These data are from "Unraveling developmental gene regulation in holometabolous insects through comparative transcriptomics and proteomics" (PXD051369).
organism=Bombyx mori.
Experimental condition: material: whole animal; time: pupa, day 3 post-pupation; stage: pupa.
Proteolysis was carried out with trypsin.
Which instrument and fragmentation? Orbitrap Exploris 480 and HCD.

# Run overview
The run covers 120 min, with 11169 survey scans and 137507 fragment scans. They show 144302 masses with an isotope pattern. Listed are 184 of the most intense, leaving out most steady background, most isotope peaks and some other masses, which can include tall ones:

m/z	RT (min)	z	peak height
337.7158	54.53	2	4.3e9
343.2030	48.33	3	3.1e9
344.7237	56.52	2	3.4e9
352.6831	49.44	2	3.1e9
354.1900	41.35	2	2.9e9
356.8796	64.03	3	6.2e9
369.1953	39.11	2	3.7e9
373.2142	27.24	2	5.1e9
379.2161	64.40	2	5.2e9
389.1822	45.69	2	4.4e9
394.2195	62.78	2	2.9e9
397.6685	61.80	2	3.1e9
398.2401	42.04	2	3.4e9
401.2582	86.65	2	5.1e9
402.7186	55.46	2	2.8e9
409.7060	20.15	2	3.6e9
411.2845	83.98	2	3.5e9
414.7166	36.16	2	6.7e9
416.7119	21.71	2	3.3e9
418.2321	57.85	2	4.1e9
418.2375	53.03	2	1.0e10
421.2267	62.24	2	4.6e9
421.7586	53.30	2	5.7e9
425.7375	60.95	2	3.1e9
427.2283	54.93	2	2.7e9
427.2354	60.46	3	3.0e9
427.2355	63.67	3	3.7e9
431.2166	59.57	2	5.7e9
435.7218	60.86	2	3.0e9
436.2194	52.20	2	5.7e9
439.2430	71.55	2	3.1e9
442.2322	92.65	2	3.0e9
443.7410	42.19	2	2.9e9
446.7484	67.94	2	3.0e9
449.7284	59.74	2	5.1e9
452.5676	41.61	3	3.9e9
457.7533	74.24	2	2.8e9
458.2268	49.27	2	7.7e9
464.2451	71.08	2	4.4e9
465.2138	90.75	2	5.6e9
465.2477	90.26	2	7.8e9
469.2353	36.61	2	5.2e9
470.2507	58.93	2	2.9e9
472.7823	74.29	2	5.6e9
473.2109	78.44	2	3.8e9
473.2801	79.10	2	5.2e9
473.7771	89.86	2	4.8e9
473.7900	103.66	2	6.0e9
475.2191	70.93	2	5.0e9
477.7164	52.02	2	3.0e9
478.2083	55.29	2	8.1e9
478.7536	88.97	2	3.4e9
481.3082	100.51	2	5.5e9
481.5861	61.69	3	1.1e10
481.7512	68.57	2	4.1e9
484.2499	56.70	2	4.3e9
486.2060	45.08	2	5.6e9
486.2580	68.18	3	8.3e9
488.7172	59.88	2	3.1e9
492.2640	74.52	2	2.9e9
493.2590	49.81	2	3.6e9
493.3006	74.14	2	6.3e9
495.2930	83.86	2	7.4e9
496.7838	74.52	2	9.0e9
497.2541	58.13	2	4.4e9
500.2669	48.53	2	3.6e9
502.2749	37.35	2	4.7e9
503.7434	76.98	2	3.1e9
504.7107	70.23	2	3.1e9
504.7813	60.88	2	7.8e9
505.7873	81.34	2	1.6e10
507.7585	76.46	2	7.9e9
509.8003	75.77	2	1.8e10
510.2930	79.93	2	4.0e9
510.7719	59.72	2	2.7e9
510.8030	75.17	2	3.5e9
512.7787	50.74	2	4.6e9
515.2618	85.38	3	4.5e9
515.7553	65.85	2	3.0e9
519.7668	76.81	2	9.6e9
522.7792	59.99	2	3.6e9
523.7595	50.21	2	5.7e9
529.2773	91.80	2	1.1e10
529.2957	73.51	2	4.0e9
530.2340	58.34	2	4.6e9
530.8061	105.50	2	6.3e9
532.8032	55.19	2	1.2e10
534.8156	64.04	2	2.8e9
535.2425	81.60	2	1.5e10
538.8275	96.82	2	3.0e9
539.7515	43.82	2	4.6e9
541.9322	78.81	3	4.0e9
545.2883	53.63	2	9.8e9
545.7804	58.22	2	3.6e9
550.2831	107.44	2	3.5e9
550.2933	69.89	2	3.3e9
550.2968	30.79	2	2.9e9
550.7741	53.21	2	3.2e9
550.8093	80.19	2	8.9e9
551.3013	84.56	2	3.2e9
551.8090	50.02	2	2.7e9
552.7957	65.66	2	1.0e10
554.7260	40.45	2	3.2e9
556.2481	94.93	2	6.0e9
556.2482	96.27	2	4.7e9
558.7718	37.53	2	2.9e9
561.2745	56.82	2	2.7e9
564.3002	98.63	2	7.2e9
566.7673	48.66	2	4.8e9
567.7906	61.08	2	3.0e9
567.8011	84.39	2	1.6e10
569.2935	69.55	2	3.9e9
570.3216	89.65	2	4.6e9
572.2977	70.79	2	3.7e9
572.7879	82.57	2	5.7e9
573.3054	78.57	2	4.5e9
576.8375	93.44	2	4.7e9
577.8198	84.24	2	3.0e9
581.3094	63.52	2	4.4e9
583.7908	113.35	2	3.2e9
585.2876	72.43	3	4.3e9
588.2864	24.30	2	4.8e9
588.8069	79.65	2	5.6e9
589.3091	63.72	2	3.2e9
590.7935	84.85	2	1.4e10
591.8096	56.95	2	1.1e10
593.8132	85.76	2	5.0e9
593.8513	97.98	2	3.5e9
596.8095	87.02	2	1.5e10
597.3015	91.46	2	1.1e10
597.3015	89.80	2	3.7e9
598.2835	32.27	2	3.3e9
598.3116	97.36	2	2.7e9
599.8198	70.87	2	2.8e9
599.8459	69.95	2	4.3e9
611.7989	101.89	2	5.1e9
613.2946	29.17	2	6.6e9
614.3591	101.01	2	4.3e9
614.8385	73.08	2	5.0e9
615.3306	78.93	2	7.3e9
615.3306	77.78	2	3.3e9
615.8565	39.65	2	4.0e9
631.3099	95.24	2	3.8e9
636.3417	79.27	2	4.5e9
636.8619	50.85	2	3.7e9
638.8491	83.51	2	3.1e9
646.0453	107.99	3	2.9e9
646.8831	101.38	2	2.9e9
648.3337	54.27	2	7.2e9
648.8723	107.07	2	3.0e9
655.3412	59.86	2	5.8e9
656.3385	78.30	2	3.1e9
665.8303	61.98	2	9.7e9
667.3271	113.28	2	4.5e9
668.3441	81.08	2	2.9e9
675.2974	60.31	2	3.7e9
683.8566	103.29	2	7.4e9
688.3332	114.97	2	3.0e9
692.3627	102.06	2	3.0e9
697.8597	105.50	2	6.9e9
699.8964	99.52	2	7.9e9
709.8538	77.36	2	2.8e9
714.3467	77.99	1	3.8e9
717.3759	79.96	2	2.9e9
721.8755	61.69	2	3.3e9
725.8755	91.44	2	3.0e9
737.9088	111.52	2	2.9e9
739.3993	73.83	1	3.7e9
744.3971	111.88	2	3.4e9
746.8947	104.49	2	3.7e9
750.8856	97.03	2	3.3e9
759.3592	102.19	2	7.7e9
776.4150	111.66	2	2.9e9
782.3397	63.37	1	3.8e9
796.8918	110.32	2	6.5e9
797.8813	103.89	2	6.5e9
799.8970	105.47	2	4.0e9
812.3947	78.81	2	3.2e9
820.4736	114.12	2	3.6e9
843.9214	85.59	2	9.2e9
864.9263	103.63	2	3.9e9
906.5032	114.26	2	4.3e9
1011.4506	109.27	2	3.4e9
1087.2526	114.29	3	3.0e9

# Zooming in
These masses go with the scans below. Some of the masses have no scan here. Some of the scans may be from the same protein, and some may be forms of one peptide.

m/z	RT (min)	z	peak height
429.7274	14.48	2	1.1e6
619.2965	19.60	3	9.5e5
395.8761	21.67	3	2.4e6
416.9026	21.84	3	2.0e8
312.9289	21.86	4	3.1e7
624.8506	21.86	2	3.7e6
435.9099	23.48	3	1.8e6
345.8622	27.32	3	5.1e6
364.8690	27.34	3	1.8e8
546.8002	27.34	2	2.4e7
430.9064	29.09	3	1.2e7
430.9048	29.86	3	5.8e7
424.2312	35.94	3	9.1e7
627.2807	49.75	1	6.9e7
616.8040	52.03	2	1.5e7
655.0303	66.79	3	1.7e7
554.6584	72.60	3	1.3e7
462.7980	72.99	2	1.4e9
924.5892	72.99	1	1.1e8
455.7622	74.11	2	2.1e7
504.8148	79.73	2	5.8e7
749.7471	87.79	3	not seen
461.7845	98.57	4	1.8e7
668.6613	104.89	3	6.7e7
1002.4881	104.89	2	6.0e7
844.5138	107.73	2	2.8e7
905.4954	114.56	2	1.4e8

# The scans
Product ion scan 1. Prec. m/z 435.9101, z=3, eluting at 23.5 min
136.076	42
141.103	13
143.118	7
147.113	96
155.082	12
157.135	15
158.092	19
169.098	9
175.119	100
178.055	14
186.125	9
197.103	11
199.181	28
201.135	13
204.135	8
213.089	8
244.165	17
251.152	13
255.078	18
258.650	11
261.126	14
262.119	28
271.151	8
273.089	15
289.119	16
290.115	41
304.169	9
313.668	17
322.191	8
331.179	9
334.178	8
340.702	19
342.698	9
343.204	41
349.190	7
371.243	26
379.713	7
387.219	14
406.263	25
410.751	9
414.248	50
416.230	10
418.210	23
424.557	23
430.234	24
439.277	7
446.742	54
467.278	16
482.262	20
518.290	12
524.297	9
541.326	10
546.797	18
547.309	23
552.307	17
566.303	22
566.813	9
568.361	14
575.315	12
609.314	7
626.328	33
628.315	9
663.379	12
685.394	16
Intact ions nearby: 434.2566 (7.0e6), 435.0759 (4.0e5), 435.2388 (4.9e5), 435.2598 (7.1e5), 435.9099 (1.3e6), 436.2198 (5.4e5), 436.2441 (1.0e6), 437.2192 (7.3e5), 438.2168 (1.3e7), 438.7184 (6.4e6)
Ion assignments: 175.119 = y1+ +R, 414.248 = y4+ +APA, 626.328 = y6+ +PD, 313.668 = y6++, 518.290 = y10++, 546.797 = y11++ +G, 271.151 = b2+ +[+57.0215]-RG, 467.278 = b4+ +PV, 524.297 = b5+ +G, 340.702 = b6++ +R, 446.742 = b8++ +PD, 482.262 = b9++ +A, 566.303 = b11++ +PA, 158.092 = y1-NH3+, 663.379 = b6-NH3+, 439.277 = a4+, 430.234 = p-NH3+++
ID: [+57.0215]-RGPVGRPDAPAR
Confidence in the match: fair, 75%
Source protein: Ribosomal protein S10 (RpS10, Q5UAN4), if the peptide is right

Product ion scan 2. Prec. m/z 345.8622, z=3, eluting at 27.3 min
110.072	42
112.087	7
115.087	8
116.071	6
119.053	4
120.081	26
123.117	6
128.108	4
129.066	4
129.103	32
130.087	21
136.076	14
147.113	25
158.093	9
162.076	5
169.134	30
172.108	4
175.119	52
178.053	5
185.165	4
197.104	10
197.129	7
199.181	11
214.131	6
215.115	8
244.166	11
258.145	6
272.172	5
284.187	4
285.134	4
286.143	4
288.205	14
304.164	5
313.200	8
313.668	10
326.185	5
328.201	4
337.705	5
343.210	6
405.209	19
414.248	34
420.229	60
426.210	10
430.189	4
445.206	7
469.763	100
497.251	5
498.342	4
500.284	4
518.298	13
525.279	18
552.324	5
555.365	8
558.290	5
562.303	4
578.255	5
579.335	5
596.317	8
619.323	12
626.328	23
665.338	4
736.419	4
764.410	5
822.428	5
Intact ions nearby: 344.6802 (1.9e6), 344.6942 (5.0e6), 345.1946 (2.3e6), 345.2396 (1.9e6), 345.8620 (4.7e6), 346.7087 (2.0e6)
Ion assignments: 175.119 = y1+ +R, 343.210 = y3+ +PA, 172.108 = y3++, 414.248 = y4+ +A, 626.328 = y6+ +PD, 313.668 = y6++, 420.229 = y8++ +GR, 469.763 = y9++ +V, 197.129 = b2+ +PV, 158.093 = y1-NH3+, 326.185 = y3-NH3+, 822.428 = y8-NH3+, 169.134 = a2+, 214.131 = internal GR, 313.200 = internal VGR, 426.210 = internal GRPD, 112.087 = imm. R-NH3
ID: PVGRPDAPAR
Confidence in the match: firm, 99%
Source protein: Ribosomal protein S10 (RpS10, Q5UAN4)

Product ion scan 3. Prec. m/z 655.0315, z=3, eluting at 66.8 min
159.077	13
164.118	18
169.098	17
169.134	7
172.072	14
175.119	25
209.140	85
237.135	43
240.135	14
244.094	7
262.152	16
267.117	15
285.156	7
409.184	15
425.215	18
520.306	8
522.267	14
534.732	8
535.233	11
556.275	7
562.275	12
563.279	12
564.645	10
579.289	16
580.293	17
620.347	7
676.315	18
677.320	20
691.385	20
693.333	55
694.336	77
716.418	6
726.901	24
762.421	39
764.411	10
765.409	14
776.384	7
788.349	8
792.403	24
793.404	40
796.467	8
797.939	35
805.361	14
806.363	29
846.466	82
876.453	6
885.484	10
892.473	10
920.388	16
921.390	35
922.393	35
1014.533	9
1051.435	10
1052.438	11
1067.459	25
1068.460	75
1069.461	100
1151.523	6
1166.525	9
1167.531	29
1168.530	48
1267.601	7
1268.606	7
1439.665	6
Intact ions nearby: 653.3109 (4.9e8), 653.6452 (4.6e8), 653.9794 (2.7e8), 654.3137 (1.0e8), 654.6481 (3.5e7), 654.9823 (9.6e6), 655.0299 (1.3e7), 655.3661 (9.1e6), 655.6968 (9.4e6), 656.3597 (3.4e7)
Ion assignments: 175.119 = y1+ +R, 796.467 = y8+, 520.306 = y10++ +SR, 620.347 = y12++ +AE, 691.385 = y14++ +AA, 726.901 = y15++ +A, 762.421 = y16++ +A, 797.939 = y17++ +A, 846.466 = y18++ +P, 564.645 = y18+++, 159.077 = b2+ +SA
ID: SALPAAAAAAESRPTAPVVGR
Confidence in the match: firm, 99%
Source protein: a variant or close relative of Uncharacterized protein (A0A8R2GAZ2)

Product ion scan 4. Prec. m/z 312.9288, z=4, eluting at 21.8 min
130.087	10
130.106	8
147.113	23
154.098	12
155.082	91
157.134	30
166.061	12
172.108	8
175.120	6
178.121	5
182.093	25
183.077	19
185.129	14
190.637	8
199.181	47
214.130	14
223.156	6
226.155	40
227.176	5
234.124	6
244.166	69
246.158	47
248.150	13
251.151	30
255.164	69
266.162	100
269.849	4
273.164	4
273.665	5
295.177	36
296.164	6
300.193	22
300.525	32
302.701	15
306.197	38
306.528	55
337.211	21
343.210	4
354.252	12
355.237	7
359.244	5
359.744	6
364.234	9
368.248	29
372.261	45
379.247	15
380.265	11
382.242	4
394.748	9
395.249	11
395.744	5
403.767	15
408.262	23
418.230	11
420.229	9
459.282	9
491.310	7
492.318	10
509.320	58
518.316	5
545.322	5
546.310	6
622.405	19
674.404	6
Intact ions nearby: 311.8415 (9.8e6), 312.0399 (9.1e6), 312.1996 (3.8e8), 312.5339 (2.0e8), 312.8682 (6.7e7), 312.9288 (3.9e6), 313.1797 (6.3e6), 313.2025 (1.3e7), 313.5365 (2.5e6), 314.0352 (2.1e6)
Against scan 2, the neutral mass is about 213.12 Da heavier. The peaks in common include scan 2's y1+, y3+, y3++ and y8++.
Ion assignments: 175.120 = y1+ +R, 246.158 = y2+ +A, 343.210 = y3+ +P, 172.108 = y3++, 420.229 = y8++, 214.130 = b2+ +RG, 418.230 = b8++
ID: RGPVGRPDAPAR
Confidence in the match: good, 90%
Source protein: Ribosomal protein S10 (RpS10, Q5UAN4)

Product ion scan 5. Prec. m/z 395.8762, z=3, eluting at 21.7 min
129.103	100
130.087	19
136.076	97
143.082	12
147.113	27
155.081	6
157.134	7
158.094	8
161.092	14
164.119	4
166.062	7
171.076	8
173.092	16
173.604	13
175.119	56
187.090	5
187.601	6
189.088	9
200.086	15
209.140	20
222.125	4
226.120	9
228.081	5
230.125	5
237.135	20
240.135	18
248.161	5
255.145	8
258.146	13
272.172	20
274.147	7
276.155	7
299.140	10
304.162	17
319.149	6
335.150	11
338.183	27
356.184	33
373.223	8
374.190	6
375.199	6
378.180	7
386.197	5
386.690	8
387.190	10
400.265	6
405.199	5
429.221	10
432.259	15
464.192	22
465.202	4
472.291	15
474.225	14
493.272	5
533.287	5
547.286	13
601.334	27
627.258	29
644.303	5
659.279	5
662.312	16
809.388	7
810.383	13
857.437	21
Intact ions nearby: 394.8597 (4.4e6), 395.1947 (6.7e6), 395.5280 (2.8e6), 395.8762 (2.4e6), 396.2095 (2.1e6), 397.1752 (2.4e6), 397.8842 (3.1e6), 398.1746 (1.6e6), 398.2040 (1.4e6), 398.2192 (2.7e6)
Ion assignments: 147.113 = y1+ +K, 276.155 = y2+ +E, 405.199 = y3+ +E, 857.437 = y7+, 429.221 = y7++, 493.272 = y8++ +K, 129.103 = y1-H2O+, 130.087 = y1-NH3+, 258.146 = y2-H2O+, 387.190 = y3-H2O+, 173.092 = a2+
ID: AEKPQNLEEK
Confidence in the match: good, 90%
Source protein: Uncharacterized protein (A0A8R2GAZ2)

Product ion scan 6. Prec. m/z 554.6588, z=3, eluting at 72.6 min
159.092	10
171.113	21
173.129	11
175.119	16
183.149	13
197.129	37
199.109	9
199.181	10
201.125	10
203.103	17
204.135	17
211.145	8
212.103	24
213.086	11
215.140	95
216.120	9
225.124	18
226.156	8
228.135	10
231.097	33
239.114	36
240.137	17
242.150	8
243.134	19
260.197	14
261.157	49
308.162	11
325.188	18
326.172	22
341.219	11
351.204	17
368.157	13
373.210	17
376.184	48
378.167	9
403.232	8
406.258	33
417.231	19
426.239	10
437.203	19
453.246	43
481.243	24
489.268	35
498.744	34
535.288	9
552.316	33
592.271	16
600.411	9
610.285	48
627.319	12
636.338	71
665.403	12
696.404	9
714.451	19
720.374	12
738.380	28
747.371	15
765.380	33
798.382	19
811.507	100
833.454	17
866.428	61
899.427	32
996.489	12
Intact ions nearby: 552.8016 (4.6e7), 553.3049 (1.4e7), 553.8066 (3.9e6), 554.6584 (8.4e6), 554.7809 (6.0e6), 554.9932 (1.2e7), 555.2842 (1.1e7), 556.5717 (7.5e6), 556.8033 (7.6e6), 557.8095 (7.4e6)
Ion assignments: 260.197 = y2+ +IK, 600.411 = y5+ +LQV, 714.451 = y6+ +N, 811.507 = y7+ +P, 406.258 = y7++, 239.114 = b2+ +HT, 368.157 = b3+ +E, 481.243 = b4+ +L, 610.285 = b5+ +E, 738.380 = b6+ +K, 426.239 = b7++ +I, 592.271 = b5-H2O+, 720.374 = b6-H2O+, 833.454 = b7-H2O+, 417.231 = b7-H2O++, 453.246 = a4+, 325.188 = internal IPN, 341.219 = internal LQV, 552.316 = internal PNLQV, 665.403 = internal PNLQVI
ID: HTELEKIPNLQVIK
Confidence in the match: firm, 99%
Source protein: Ribosomal protein S10 (RpS10, Q5UAN4)

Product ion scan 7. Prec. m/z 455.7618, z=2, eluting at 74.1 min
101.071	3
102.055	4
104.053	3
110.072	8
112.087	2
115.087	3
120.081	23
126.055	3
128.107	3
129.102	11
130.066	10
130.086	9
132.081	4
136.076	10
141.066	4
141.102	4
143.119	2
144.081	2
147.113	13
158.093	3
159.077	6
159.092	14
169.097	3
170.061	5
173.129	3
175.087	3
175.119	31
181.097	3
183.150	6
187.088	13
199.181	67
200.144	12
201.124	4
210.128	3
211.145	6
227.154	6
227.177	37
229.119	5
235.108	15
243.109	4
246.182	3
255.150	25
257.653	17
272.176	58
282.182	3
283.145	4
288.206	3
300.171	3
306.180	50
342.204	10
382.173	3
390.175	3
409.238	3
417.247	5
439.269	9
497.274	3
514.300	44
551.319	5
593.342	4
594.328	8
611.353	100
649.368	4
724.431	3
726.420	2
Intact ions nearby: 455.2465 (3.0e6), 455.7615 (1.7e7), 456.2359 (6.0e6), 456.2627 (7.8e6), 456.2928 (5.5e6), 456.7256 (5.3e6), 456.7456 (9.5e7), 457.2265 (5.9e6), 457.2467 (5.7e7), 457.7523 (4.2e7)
Ion assignments: 175.119 = y1+ +R, 417.247 = y3+ +LE, 514.300 = y4+ +P, 257.653 = y4++, 611.353 = y5+ +P, 306.180 = y5++, 724.431 = y6+ +I, 300.171 = b2+ +WI, 158.093 = y1-NH3+, 497.274 = y4-NH3+, 593.342 = y5-H2O+, 594.328 = y5-NH3+, 272.176 = a2+, 183.150 = internal IP-CO, 211.145 = internal IP, 102.055 = imm. E, 112.087 = imm. R-NH3, 159.092 = imm. W
ID: WIPPLER
Confidence in the match: firm, 99%
Source protein: Major facilitator superfamily (MFS) profile domain-containing protein (101741883, A0A8R2ARU4)

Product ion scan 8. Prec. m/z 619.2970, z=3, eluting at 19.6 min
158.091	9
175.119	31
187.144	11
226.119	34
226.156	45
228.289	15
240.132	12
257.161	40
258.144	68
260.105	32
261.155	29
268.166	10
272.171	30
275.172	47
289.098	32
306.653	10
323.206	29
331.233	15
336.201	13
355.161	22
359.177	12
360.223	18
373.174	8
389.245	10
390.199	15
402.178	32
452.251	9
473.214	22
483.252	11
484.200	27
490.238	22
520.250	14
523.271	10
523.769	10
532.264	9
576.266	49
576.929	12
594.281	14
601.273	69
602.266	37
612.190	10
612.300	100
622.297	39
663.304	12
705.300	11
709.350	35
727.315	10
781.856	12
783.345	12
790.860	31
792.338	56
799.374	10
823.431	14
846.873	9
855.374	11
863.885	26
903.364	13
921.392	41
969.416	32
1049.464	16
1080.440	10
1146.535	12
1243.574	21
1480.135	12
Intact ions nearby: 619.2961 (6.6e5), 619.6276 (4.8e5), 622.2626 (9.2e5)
Ion assignments: 275.172 = y2+ +QK, 390.199 = y3+ +D, 576.266 = y5+ +GE, 705.300 = y6+ +E, 792.338 = y7+ +S, 921.392 = y8+ +E, 1049.464 = y9+ +K, 1146.535 = y10+ +P, 1243.574 = y11+ +P, 622.297 = y11++, 863.885 = y15++, 226.156 = b2+ +KP, 483.252 = b4+ +QE, 612.300 = b5+ +E, 306.653 = b5++, 709.350 = b6+ +P, 532.264 = b9++ +PKE, 790.860 = b14++, 257.161 = y2-H2O+, 258.144 = y2-NH3+, 373.174 = y3-NH3+, 903.364 = y8-H2O+, 855.374 = y15-NH3++, 336.201 = b3-H2O+, 594.281 = b5-H2O+, 523.271 = b9-H2O++, 523.769 = b9-NH3++, 781.856 = b14-H2O++, 226.119 = internal PQ, 323.206 = internal PPK, 355.161 = internal PQE, 452.251 = internal EPPK
ID: KPQEEPPKESEGEDQK via the M+1 peak
Confidence in the match: firm, 99%
Source protein: Uncharacterized protein (A0A8R2GAZ2)

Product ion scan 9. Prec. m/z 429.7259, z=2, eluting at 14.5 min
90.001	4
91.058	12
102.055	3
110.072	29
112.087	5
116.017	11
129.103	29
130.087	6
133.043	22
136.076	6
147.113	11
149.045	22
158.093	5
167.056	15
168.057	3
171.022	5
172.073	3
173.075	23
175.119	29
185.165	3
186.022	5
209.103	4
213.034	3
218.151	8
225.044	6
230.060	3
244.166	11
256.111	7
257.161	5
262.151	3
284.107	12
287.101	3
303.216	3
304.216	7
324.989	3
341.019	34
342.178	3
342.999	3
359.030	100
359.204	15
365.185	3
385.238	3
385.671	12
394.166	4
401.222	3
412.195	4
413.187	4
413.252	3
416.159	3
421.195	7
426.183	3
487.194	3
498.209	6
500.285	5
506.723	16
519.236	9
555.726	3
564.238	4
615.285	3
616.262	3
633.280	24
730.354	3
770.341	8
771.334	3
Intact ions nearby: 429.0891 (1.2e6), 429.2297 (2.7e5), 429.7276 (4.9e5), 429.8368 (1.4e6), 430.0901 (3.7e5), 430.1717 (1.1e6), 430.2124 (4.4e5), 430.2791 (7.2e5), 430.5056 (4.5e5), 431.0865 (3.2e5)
Ion assignments: 147.113 = y1+ +K, 244.166 = y2+ +P, 730.354 = y6+, 615.285 = b5+, 129.103 = y1-H2O+, 130.087 = y1-NH3+, 110.072 = imm. H, 136.076 = imm. Y
ID: KDYHAPK
Confidence in the match: tentative, 50%
Source protein: Ribosomal protein S10 (RpS10, Q5UAN4), if the peptide is right

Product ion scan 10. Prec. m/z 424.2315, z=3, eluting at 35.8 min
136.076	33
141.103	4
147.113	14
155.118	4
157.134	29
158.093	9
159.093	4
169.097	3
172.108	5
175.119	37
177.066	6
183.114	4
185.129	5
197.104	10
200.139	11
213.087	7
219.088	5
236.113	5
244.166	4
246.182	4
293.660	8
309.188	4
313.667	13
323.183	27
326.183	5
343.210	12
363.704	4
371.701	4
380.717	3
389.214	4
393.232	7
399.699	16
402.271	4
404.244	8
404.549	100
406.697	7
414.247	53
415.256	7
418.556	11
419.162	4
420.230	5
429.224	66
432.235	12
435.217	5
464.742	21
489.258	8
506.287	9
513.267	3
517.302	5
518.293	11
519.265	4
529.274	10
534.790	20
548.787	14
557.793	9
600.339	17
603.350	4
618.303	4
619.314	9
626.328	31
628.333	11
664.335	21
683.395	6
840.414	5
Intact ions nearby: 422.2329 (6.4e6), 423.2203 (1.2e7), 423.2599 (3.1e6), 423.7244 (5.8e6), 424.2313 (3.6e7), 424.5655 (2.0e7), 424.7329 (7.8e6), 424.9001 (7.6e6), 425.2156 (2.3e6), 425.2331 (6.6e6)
Ion assignments: no assignments
ID: unassigned

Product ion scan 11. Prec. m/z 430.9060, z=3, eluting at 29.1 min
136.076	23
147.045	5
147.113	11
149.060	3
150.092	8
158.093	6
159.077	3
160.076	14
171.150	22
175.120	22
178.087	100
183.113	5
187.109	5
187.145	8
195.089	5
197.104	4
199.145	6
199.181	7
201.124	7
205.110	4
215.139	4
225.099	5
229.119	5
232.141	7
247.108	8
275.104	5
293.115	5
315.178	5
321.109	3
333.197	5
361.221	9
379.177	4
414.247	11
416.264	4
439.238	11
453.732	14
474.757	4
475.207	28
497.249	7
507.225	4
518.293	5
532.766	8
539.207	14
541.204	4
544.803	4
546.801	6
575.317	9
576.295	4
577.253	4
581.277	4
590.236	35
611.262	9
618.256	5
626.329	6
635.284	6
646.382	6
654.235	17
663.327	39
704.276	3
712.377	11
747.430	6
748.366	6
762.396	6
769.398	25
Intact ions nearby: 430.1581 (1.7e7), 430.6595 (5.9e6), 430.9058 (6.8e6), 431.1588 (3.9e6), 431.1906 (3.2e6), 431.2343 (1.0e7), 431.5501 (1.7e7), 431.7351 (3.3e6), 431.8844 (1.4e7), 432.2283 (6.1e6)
Ion assignments: 175.120 = y1+ +R, 414.247 = y4+ +APA, 626.329 = y6+ +PD, 518.293 = y10++, 546.801 = y11++ +G, 333.197 = b6++, 439.238 = b8++ +PD, 474.757 = b9++ +A, 158.093 = y1-NH3+
ID: [+42.0106]-RGPVGRPDAPAR
Confidence in the match: speculative, 35%
Source protein: Ribosomal protein S10 (RpS10, Q5UAN4), if the peptide is right

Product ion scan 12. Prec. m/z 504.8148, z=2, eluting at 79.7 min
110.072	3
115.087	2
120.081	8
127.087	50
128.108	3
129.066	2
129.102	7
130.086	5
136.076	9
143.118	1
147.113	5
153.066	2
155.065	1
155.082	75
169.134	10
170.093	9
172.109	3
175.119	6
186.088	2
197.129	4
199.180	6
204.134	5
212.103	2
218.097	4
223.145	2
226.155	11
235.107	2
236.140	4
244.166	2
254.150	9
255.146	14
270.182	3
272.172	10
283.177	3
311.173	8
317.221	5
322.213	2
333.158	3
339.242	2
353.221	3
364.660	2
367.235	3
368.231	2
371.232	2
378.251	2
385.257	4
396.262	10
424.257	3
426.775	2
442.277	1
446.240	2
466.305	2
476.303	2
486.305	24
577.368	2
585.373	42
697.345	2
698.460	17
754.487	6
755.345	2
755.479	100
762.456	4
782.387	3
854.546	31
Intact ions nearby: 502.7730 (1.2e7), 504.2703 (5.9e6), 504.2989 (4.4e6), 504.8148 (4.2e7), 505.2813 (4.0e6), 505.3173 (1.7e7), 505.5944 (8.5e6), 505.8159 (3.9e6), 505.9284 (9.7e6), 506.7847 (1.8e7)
Ion assignments: 175.119 = y1+ +R, 272.172 = y2+ +P, 385.257 = y3+ +L, 486.305 = y4+ +T, 585.373 = y5+ +V, 698.460 = y6+ +L, 755.479 = y7+ +G, 854.546 = y8+ +V, 476.303 = y9++ +P, 155.082 = b2+ +GP, 254.150 = b3+ +V, 311.173 = b4+ +G, 424.257 = b5+ +L, 255.146 = y2-NH3+, 368.231 = y3-NH3+, 236.140 = b3-H2O+, 127.087 = a2+, 226.155 = a3+, 283.177 = a4+, 396.262 = a5+, 169.134 = internal PV-CO, 197.129 = internal PV, 270.182 = internal VGL, 367.235 = internal PVGL, 371.232 = internal GLVT, 466.305 = internal PVGLV
ID: GPVGLVTLPR
Confidence in the match: firm, 99%
Source protein: Uncharacterized protein (A0A8R2GAZ2)

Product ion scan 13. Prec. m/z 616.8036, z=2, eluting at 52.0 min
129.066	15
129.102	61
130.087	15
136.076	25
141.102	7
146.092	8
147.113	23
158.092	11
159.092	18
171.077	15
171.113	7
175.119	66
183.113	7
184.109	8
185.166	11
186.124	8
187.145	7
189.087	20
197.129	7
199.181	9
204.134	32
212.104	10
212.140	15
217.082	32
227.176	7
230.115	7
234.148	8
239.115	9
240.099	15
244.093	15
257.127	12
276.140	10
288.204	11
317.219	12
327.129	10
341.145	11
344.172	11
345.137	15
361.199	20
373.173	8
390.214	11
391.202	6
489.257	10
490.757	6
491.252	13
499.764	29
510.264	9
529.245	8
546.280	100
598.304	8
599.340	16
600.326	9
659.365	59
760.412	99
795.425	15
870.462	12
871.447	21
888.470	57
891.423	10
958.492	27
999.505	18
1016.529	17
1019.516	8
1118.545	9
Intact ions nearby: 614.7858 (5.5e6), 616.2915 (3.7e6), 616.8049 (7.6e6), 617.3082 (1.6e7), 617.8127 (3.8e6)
Ion assignments: 175.119 = y1+ +R, 361.199 = y2+ +W, 489.257 = y3+ +Q, 546.280 = y4+ +G, 659.365 = y5+ +L, 760.412 = y6+ +T, 888.470 = y7+ +Q, 1016.529 = y8+ +Q, 217.082 = b2+ +TD, 345.137 = b3+ +Q, 158.092 = y1-NH3+, 344.172 = y2-NH3+, 870.462 = y7-H2O+, 871.447 = y7-NH3+, 999.505 = y8-NH3+, 499.764 = y8-H2O++, 327.129 = b3-H2O+, 189.087 = a2+, 171.113 = internal LG, 212.104 = internal QT-H2O, 230.115 = internal QT, 244.093 = internal DQ, 257.127 = internal QQ, 159.092 = imm. W
ID: TDQQTLGQWR
Confidence in the match: firm, 99%
Source protein: Major facilitator superfamily (MFS) profile domain-containing protein (101741883, A0A8R2ARU4)

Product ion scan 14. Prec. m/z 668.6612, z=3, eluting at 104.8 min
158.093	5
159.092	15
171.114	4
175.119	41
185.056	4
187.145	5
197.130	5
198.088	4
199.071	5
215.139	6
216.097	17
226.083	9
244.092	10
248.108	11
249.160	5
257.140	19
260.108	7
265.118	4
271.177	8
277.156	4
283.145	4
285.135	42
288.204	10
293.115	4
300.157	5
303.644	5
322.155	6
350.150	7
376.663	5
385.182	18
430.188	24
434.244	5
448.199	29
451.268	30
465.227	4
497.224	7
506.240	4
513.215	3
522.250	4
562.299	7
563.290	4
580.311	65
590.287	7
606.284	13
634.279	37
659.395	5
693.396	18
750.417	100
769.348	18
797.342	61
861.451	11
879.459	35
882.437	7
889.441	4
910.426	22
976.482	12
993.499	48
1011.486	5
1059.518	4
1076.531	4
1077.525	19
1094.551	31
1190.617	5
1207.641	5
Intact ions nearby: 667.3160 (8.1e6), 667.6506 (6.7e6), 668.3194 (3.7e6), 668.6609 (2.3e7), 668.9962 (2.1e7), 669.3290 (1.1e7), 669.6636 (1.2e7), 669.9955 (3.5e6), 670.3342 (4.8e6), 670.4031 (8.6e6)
Ion assignments: 175.119 = y1+ +R, 288.204 = y2+ +L, 451.268 = y3+ +Y, 580.311 = y4+ +E, 693.396 = y5+ +I, 750.417 = y6+ +G, 879.459 = y7+ +E, 993.499 = y8+ +N, 1094.551 = y9+ +T, 1207.641 = y10+ +L, 285.135 = b2+ +HF, 448.199 = b3+ +Y, 634.279 = b4+ +W, 797.342 = b5+ +Y, 910.426 = b6+ +L, 506.240 = b7++ +T, 158.093 = y1-NH3+, 271.177 = y2-NH3+, 434.244 = y3-NH3+, 562.299 = y4-H2O+, 861.451 = y7-H2O+, 976.482 = y8-NH3+, 1076.531 = y9-H2O+, 1077.525 = y9-NH3+, 1190.617 = y10-NH3+, 430.188 = b3-H2O+, 257.140 = a2+, 606.284 = a4+, 769.348 = a5+, 882.437 = a6+, 171.114 = internal GI, 187.145 = internal LT-CO, 197.130 = internal LT-H2O, 198.088 = internal TN-H2O, 215.139 = internal LT, 216.097 = internal TN, 226.083 = internal NE-H2O, 244.092 = internal NE, 249.160 = internal YL-CO, 265.118 = internal EY-CO, 277.156 = internal YL, 293.115 = internal EY, 300.157 = internal EGI, 322.155 = internal YW-CO, 350.150 = internal YW, 513.215 = internal YWY, 159.092 = imm. W
ID: HFYWYLTNEGIEYLR
Confidence in the match: firm, 99%
Source protein: Ribosomal protein S10 (RpS10, Q5UAN4)

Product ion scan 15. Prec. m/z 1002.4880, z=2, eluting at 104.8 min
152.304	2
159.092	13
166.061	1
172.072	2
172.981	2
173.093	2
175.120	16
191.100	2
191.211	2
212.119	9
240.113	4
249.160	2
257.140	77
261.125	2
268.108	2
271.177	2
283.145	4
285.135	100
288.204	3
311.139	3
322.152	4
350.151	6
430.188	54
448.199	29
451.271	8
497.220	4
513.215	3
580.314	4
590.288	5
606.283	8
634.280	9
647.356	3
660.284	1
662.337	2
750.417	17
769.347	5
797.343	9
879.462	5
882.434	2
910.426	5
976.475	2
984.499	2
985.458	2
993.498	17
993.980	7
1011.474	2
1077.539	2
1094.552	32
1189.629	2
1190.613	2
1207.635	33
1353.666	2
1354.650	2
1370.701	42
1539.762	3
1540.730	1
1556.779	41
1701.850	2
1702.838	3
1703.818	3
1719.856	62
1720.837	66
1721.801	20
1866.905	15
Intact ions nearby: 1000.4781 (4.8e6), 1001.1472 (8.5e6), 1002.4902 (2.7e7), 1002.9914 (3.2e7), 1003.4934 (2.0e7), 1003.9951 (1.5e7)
The same neutral mass as scan 14, at another charge and at about the same time. Shared peaks include scan 14's y2+, y3+, y4+, y6+, y7+, y8+, y9+ and y10+.
Ion assignments: 175.120 = y1+ +R, 288.204 = y2+ +L, 451.271 = y3+ +Y, 580.314 = y4+ +E, 750.417 = y6+ +GI, 879.462 = y7+ +E, 993.498 = y8+ +N, 1094.552 = y9+ +T, 1207.635 = y10+ +L, 1370.701 = y11+ +Y, 1556.779 = y12+ +W, 1719.856 = y13+ +Y, 1866.905 = y14+ +F, 285.135 = b2+ +HF, 448.199 = b3+ +Y, 634.280 = b4+ +W, 797.343 = b5+ +Y, 910.426 = b6+ +L, 1011.474 = b7+ +T, 271.177 = y2-NH3+, 976.475 = y8-NH3+, 1189.629 = y10-H2O+, 1190.613 = y10-NH3+, 1353.666 = y11-NH3+, 1539.762 = y12-NH3+, 430.188 = b3-H2O+, 257.140 = a2+, 606.283 = a4+, 769.347 = a5+, 882.434 = a6+, 993.980 = p-NH3++, 283.145 = internal FY-CO, 311.139 = internal FY, 350.151 = internal YW, 497.220 = internal FYW, 513.215 = internal YWY, 660.284 = internal FYWY, 159.092 = imm. W
ID: HFYWYLTNEGIEYLR
Confidence in the match: firm, 99%
Source protein: Ribosomal protein S10 (RpS10, Q5UAN4)

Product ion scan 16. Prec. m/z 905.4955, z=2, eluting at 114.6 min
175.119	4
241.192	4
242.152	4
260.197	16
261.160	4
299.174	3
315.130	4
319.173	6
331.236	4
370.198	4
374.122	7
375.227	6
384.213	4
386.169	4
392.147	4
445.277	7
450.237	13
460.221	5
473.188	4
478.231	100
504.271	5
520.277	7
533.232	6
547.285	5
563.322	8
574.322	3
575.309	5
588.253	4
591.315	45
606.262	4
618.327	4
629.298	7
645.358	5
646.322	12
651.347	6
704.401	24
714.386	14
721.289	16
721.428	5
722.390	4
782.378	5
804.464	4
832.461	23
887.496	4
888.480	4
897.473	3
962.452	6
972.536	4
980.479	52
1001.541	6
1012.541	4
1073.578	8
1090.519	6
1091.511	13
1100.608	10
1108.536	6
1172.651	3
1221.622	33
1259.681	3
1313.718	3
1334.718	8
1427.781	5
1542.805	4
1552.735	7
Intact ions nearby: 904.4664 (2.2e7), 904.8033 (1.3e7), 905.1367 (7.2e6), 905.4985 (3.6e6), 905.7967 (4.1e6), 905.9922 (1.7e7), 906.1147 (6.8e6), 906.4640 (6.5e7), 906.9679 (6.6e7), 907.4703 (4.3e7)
Ion assignments: no assignments
ID: unidentified

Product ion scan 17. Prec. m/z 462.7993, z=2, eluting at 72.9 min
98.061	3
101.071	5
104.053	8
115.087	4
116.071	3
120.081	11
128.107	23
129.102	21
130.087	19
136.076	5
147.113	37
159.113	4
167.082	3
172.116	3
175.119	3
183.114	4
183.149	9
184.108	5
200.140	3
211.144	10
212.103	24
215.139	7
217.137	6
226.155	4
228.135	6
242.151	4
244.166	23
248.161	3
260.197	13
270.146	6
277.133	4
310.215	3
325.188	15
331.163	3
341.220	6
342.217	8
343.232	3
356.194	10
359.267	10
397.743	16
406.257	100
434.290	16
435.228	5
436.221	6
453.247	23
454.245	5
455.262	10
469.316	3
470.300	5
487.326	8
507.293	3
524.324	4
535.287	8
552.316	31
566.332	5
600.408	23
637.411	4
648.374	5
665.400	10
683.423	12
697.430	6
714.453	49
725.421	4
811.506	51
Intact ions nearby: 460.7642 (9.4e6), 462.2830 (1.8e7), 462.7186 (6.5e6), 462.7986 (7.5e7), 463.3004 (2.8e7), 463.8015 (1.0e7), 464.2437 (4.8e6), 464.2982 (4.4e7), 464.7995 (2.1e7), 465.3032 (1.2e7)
Compared with scan 6, this peptide measures about 737.37 Da lighter. Shared peaks include scan 6's y2+, y5+, y6+, y7+ and y7++.
Ion assignments: 147.113 = y1+ +K, 260.197 = y2+ +I, 359.267 = y3+ +V, 487.326 = y4+ +Q, 244.166 = y4++, 600.408 = y5+ +L, 714.453 = y6+ +N, 811.506 = y7+ +P, 406.257 = y7++, 211.144 = b2+ +IP, 325.188 = b3+ +N, 566.332 = b5+ +LQ, 665.400 = b6+ +V, 129.102 = y1-H2O+, 130.087 = y1-NH3+, 469.316 = y4-H2O+, 470.300 = y4-NH3+, 697.430 = y6-NH3+, 397.743 = y7-NH3++, 648.374 = b6-NH3+, 183.149 = a2+, 184.108 = internal PN-CO, 200.140 = internal NL-CO, 212.103 = internal PN, 228.135 = internal NL, 242.151 = internal LQ, 341.220 = internal LQV, 356.194 = internal NLQ, 453.247 = internal PNLQ, 455.262 = internal NLQV, 552.316 = internal PNLQV, 101.071 = imm. Q
ID: IPNLQVIK
Confidence in the match: firm, 99%
Source protein: Ribosomal protein S10 (RpS10, Q5UAN4)

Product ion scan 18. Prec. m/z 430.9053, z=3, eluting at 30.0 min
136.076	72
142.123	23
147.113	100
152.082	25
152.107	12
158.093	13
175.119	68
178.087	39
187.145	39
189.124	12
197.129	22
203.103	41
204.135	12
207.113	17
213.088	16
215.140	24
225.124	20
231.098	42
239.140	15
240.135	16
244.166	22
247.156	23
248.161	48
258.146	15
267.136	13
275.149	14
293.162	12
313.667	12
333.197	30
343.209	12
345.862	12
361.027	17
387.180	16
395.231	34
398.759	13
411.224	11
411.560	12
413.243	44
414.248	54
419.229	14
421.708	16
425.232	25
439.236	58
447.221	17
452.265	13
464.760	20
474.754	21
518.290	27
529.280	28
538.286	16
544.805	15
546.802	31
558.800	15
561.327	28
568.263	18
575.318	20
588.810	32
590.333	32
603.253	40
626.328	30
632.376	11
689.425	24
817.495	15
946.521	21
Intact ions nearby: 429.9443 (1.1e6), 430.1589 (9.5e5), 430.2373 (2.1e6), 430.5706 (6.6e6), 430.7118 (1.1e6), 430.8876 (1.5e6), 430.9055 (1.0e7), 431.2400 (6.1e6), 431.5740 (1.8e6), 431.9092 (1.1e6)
Against scan 4, the neutral mass is about 42.01 Da heavier. The peaks in common include scan 4's y1+ and y3+. Shifted by that mass, divided by the ion's charge: that scan's b8++ to 439.236.
Ion assignments: 175.119 = y1+ +R, 343.209 = y3+ +PA, 414.248 = y4+ +A, 529.280 = y5+ +D, 626.328 = y6+ +P, 313.667 = y6++, 518.290 = y10++, 345.862 = y10+++, 546.802 = y11++ +G, 452.265 = b4+, 333.197 = b6++ +GR, 439.236 = b8++ +PD, 474.754 = b9++ +A, 558.800 = b11++ +PA, 158.093 = y1-NH3+, 411.224 = y8-H2O++, 538.286 = y11-NH3++, 425.232 = p-NH3+++, 240.135 = internal APA
ID: [+42.0106]-RGPVGRPDAPAR
Confidence in the match: good, 85%
Source protein: Ribosomal protein S10 (RpS10, Q5UAN4)

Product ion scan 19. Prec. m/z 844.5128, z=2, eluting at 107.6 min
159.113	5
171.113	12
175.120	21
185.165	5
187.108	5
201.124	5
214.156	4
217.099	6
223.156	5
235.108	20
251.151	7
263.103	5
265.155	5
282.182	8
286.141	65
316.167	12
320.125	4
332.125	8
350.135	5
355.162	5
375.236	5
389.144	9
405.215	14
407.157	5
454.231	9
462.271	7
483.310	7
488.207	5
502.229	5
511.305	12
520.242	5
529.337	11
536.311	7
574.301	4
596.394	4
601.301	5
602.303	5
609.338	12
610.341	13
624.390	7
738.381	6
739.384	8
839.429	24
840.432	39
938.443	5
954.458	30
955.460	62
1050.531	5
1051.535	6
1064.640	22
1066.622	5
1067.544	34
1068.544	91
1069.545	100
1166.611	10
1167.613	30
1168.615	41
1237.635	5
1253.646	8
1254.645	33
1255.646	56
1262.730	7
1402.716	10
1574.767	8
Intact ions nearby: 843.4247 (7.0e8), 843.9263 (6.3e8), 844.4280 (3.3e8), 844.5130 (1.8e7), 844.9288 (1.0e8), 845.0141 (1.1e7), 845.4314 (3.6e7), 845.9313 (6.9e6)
Ion assignments: 529.337 = y5+, 1064.640 = y10+, 511.305 = b4+, 624.390 = b5+ +L, 483.310 = a4+, 596.394 = a5+
ID: IFLHLPPEIVPATLK
Confidence in the match: tentative, 60%
Source protein: Ribosomal protein S10 (RpS10, Q5UAN4), if the peptide is right
Probable co-eluting peptide: LGDFSVIDTEFSSIR, 2+, precursor 843.42. Ions: 171.113 = b2+, 175.120 = y1+, 286.141 = b3+, 375.236 = y3+, 520.242 = b5+, 609.338 = y5+, 738.381 = y6+, 839.429 = y7+, 954.458 = y8+, 1067.544 = y9+, 1166.611 = y10+, 1253.646 = y11+

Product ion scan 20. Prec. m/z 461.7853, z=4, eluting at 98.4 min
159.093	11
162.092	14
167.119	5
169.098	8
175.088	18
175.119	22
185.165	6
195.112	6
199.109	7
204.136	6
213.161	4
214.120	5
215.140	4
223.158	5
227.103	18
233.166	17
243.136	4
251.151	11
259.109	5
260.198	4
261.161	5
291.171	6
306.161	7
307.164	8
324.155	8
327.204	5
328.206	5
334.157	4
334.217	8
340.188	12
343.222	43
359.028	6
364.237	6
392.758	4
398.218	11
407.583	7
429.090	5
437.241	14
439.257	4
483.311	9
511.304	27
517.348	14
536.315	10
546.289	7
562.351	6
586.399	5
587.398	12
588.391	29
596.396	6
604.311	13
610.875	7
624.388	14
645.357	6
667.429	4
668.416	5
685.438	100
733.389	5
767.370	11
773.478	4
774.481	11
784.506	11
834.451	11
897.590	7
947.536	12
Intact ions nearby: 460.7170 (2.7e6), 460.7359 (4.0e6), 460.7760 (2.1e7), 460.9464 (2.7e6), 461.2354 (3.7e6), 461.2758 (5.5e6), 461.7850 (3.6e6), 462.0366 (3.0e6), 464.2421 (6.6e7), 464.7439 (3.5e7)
Ion assignments: 175.119 = y1+ +R, 517.348 = y4+ +TLK, 588.391 = y5+ +A, 685.438 = y6+ +P, 343.222 = y6++, 784.506 = y7+ +V, 392.758 = y7++, 897.590 = y8+ +I, 562.351 = y10++ +PE, 610.875 = y11++ +P, 407.583 = y11+++, 261.161 = b2+ +IF, 511.304 = b4+ +LH, 624.388 = b5+ +L, 947.536 = b8+ +PPE, 667.429 = y6-H2O+, 668.416 = y6-NH3+, 334.217 = y6-H2O++, 233.166 = a2+, 483.311 = a4+, 596.396 = a5+, 167.119 = internal PP-CO, 169.098 = internal PA, 185.165 = internal IV-CO, 195.112 = internal PP, 199.109 = internal PE-CO, 213.161 = internal IV, 215.140 = internal TL, 223.158 = internal LH-CO, 227.103 = internal PE, 243.136 = internal EI, 251.151 = internal LH, 324.155 = internal PPE, 340.188 = internal PEI, 364.237 = internal LHL, 398.218 = internal FLH, 437.241 = internal LPPE, 439.257 = internal PEIV
ID: IFLHLPPEIVPATLKR
Confidence in the match: firm, 99%
Source protein: Ribosomal protein S10 (RpS10, Q5UAN4)

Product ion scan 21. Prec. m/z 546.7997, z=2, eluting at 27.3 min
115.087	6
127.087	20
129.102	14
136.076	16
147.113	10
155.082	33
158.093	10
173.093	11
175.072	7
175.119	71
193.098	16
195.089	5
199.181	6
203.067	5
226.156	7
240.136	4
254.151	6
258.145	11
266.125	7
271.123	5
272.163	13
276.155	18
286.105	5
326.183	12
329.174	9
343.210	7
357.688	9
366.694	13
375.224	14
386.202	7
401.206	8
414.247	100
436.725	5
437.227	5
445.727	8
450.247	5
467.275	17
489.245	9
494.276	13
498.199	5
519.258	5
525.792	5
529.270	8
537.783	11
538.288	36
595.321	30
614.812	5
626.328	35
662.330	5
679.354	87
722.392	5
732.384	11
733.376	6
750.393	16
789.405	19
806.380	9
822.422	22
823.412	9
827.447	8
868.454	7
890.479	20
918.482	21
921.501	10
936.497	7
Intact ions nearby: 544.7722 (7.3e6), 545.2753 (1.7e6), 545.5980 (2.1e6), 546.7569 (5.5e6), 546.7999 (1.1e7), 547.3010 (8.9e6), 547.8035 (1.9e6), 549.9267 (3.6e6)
Compared with scan 2, this peptide measures about 57.02 Da heavier. The two peak together, so the shorter may have broken off the longer in the ion source. The peaks in common include scan 2's y1+, y3+, y4+ and y6+. Moved by the same mass: scan 2's b2+ to 254.151 (b3+ here).
Ion assignments: 175.119 = y1+ +R, 343.210 = y3+ +PA, 414.247 = y4+ +A, 529.270 = y5+ +D, 626.328 = y6+ +P, 155.082 = b2+ +GP, 254.151 = b3+ +V, 467.275 = b5+ +GR, 679.354 = b7+ +PD, 750.393 = b8+ +A, 918.482 = b10+ +PA, 158.093 = y1-NH3+, 326.183 = y3-NH3+, 822.422 = y8-NH3+, 921.501 = y9-NH3+, 450.247 = b5-NH3+, 662.330 = b7-NH3+, 732.384 = b8-H2O+, 366.694 = b8-H2O++, 127.087 = a2+, 226.156 = a3+, 722.392 = a8+, 538.288 = p-NH3++, 240.136 = internal APA
ID: GPVGRPDAPAR
Confidence in the match: firm, 99%
Source protein: Ribosomal protein S10 (RpS10, Q5UAN4)
Probable co-eluting peptide: DSTGHTFATR, 2+, precursor 546.76. Ions: 203.067 = b2+, 494.276 = y4+, 498.199 = b5+, 595.321 = y5+, 789.405 = y7+

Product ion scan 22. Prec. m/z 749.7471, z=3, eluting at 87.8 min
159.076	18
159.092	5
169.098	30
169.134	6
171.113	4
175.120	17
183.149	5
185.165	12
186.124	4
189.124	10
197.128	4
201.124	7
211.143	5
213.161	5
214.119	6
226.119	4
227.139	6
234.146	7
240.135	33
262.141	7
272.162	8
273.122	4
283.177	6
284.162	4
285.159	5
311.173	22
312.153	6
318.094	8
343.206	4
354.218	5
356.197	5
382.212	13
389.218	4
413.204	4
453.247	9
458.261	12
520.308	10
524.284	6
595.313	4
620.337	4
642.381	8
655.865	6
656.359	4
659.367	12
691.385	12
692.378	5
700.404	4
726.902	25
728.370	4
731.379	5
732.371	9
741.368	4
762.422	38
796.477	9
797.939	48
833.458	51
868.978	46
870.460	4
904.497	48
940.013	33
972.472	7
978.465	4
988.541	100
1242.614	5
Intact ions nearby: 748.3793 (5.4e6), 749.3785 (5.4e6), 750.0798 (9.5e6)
Ion assignments: 175.120 = y1+ +R, 796.477 = y8+, 520.308 = y10++ +SR, 655.865 = y13++ +AAE, 691.385 = y14++ +A, 726.902 = y15++ +A, 762.422 = y16++ +A, 797.939 = y17++ +A, 833.458 = y18++ +A, 868.978 = y19++ +A, 904.497 = y20++ +A, 940.013 = y21++ +A, 988.541 = y22++ +P, 659.367 = y22+++, 159.076 = b2+ +SA, 272.162 = b3+ +L, 169.098 = internal PA, 169.134 = internal PV-CO, 183.149 = internal LP-CO, 197.128 = internal PV, 211.143 = internal LP, 214.119 = internal AAA, 240.135 = internal PAA, 285.159 = internal AAAA, 311.173 = internal PAAA, 382.212 = internal PAAAA, 453.247 = internal PAAAAA
ID: SALPAAAAAAAAAAESRPTAPVVGR
Confidence in the match: firm, 99%
Source protein: Uncharacterized protein (A0A8R2GAZ2)

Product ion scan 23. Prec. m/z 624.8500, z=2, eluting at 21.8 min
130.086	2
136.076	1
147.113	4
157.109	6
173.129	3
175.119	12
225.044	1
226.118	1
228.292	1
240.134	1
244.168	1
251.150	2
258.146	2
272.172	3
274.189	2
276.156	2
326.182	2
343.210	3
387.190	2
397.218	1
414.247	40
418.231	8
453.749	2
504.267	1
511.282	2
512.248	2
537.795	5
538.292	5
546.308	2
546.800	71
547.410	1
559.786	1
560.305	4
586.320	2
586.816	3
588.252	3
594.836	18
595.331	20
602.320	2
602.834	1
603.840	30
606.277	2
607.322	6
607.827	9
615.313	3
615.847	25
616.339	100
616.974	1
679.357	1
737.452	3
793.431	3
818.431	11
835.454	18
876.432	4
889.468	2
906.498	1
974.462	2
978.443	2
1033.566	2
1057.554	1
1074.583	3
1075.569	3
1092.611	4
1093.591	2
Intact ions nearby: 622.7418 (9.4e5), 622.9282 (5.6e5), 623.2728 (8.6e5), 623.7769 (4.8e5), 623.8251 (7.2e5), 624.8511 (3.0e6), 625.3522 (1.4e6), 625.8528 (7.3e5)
The same neutral mass as scan 4, at another charge and at about the same time. Recurring here: scan 4's b8++, y1+ and y3+.
Ion assignments: 175.119 = y1+ +R, 343.210 = y3+ +PA, 414.247 = y4+ +A, 546.800 = y11++, 835.454 = b8+, 418.231 = b8++, 906.498 = b9+ +A, 453.749 = b9++, 1074.583 = b11+ +PA, 537.795 = b11++, 157.109 = y1-H2O+, 326.182 = y3-NH3+, 397.218 = y4-NH3+, 512.248 = y5-NH3+, 1075.569 = y11-NH3+, 538.292 = y11-NH3++, 818.431 = b8-NH3+, 889.468 = b9-NH3+, 1057.554 = b11-NH3+, 615.847 = p-H2O++, 616.339 = p-NH3++, 240.134 = internal APA
ID: RGPVGRPDAPAR
Confidence in the match: good, 90%
Source protein: Ribosomal protein S10 (RpS10, Q5UAN4)

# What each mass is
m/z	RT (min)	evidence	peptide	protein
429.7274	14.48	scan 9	KDYHAPK (uncertain)	RpS10, if the peptide is right
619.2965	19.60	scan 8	KPQEEPPKESEGEDQK via the M+1 peak	Uncharacterized protein (A0A8R2GAZ2)
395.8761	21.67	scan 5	AEKPQNLEEK	Uncharacterized protein (A0A8R2GAZ2)
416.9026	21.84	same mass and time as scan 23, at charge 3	RGPVGRPDAPAR	RpS10
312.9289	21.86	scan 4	RGPVGRPDAPAR	RpS10
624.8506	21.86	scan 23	RGPVGRPDAPAR	RpS10
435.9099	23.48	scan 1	[+57.0215]-RGPVGRPDAPAR (uncertain)	RpS10, if the peptide is right
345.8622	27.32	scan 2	PVGRPDAPAR	RpS10
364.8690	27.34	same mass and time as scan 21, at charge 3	GPVGRPDAPAR	RpS10
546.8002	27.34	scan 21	GPVGRPDAPAR	RpS10
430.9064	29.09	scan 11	[+42.0106]-RGPVGRPDAPAR (only a guess)	RpS10, if the peptide is right
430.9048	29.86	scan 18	[+42.0106]-RGPVGRPDAPAR	RpS10
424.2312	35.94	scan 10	unknown	-
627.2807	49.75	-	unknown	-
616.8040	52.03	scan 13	TDQQTLGQWR	Major facilitator superfamily (MFS) profile domain-containing protein (A0A8R2ARU4)
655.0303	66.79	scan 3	SALPAAAAAAESRPTAPVVGR	a variant or close relative of Uncharacterized protein (A0A8R2GAZ2)
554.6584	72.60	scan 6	HTELEKIPNLQVIK	RpS10
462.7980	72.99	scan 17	IPNLQVIK	RpS10
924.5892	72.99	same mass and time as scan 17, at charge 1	IPNLQVIK	RpS10
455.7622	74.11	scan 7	WIPPLER	Major facilitator superfamily (MFS) profile domain-containing protein (A0A8R2ARU4)
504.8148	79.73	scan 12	GPVGLVTLPR	Uncharacterized protein (A0A8R2GAZ2)
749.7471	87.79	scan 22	SALPAAAAAAAAAAESRPTAPVVGR	Uncharacterized protein (A0A8R2GAZ2)
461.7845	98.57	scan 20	IFLHLPPEIVPATLKR	RpS10
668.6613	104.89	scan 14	HFYWYLTNEGIEYLR	RpS10
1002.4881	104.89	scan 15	HFYWYLTNEGIEYLR	RpS10
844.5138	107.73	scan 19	IFLHLPPEIVPATLK (uncertain)	RpS10, if the peptide is right
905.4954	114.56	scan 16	unknown	-

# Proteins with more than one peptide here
- Scans 2, 4, 6, 14, 15, 17, 18, 20, 21 and 23: 7 peptides of Ribosomal protein S10 (RpS10, Q5UAN4). These scans cover residues 32-45, 64-94 and 103-114 of its 160 residues. Scans 1, 9, 11 and 19 may belong here too.
- Scans 3, 5, 8, 12 and 22: 5 peptides of Uncharacterized protein (A0A8R2GAZ2) or of its close relatives.
- Scans 7 and 13: 2 peptides of Major facilitator superfamily (MFS) profile domain-containing protein (101741883, A0A8R2ARU4). These scans cover residues 190-196 and 456-465 of its 515 residues.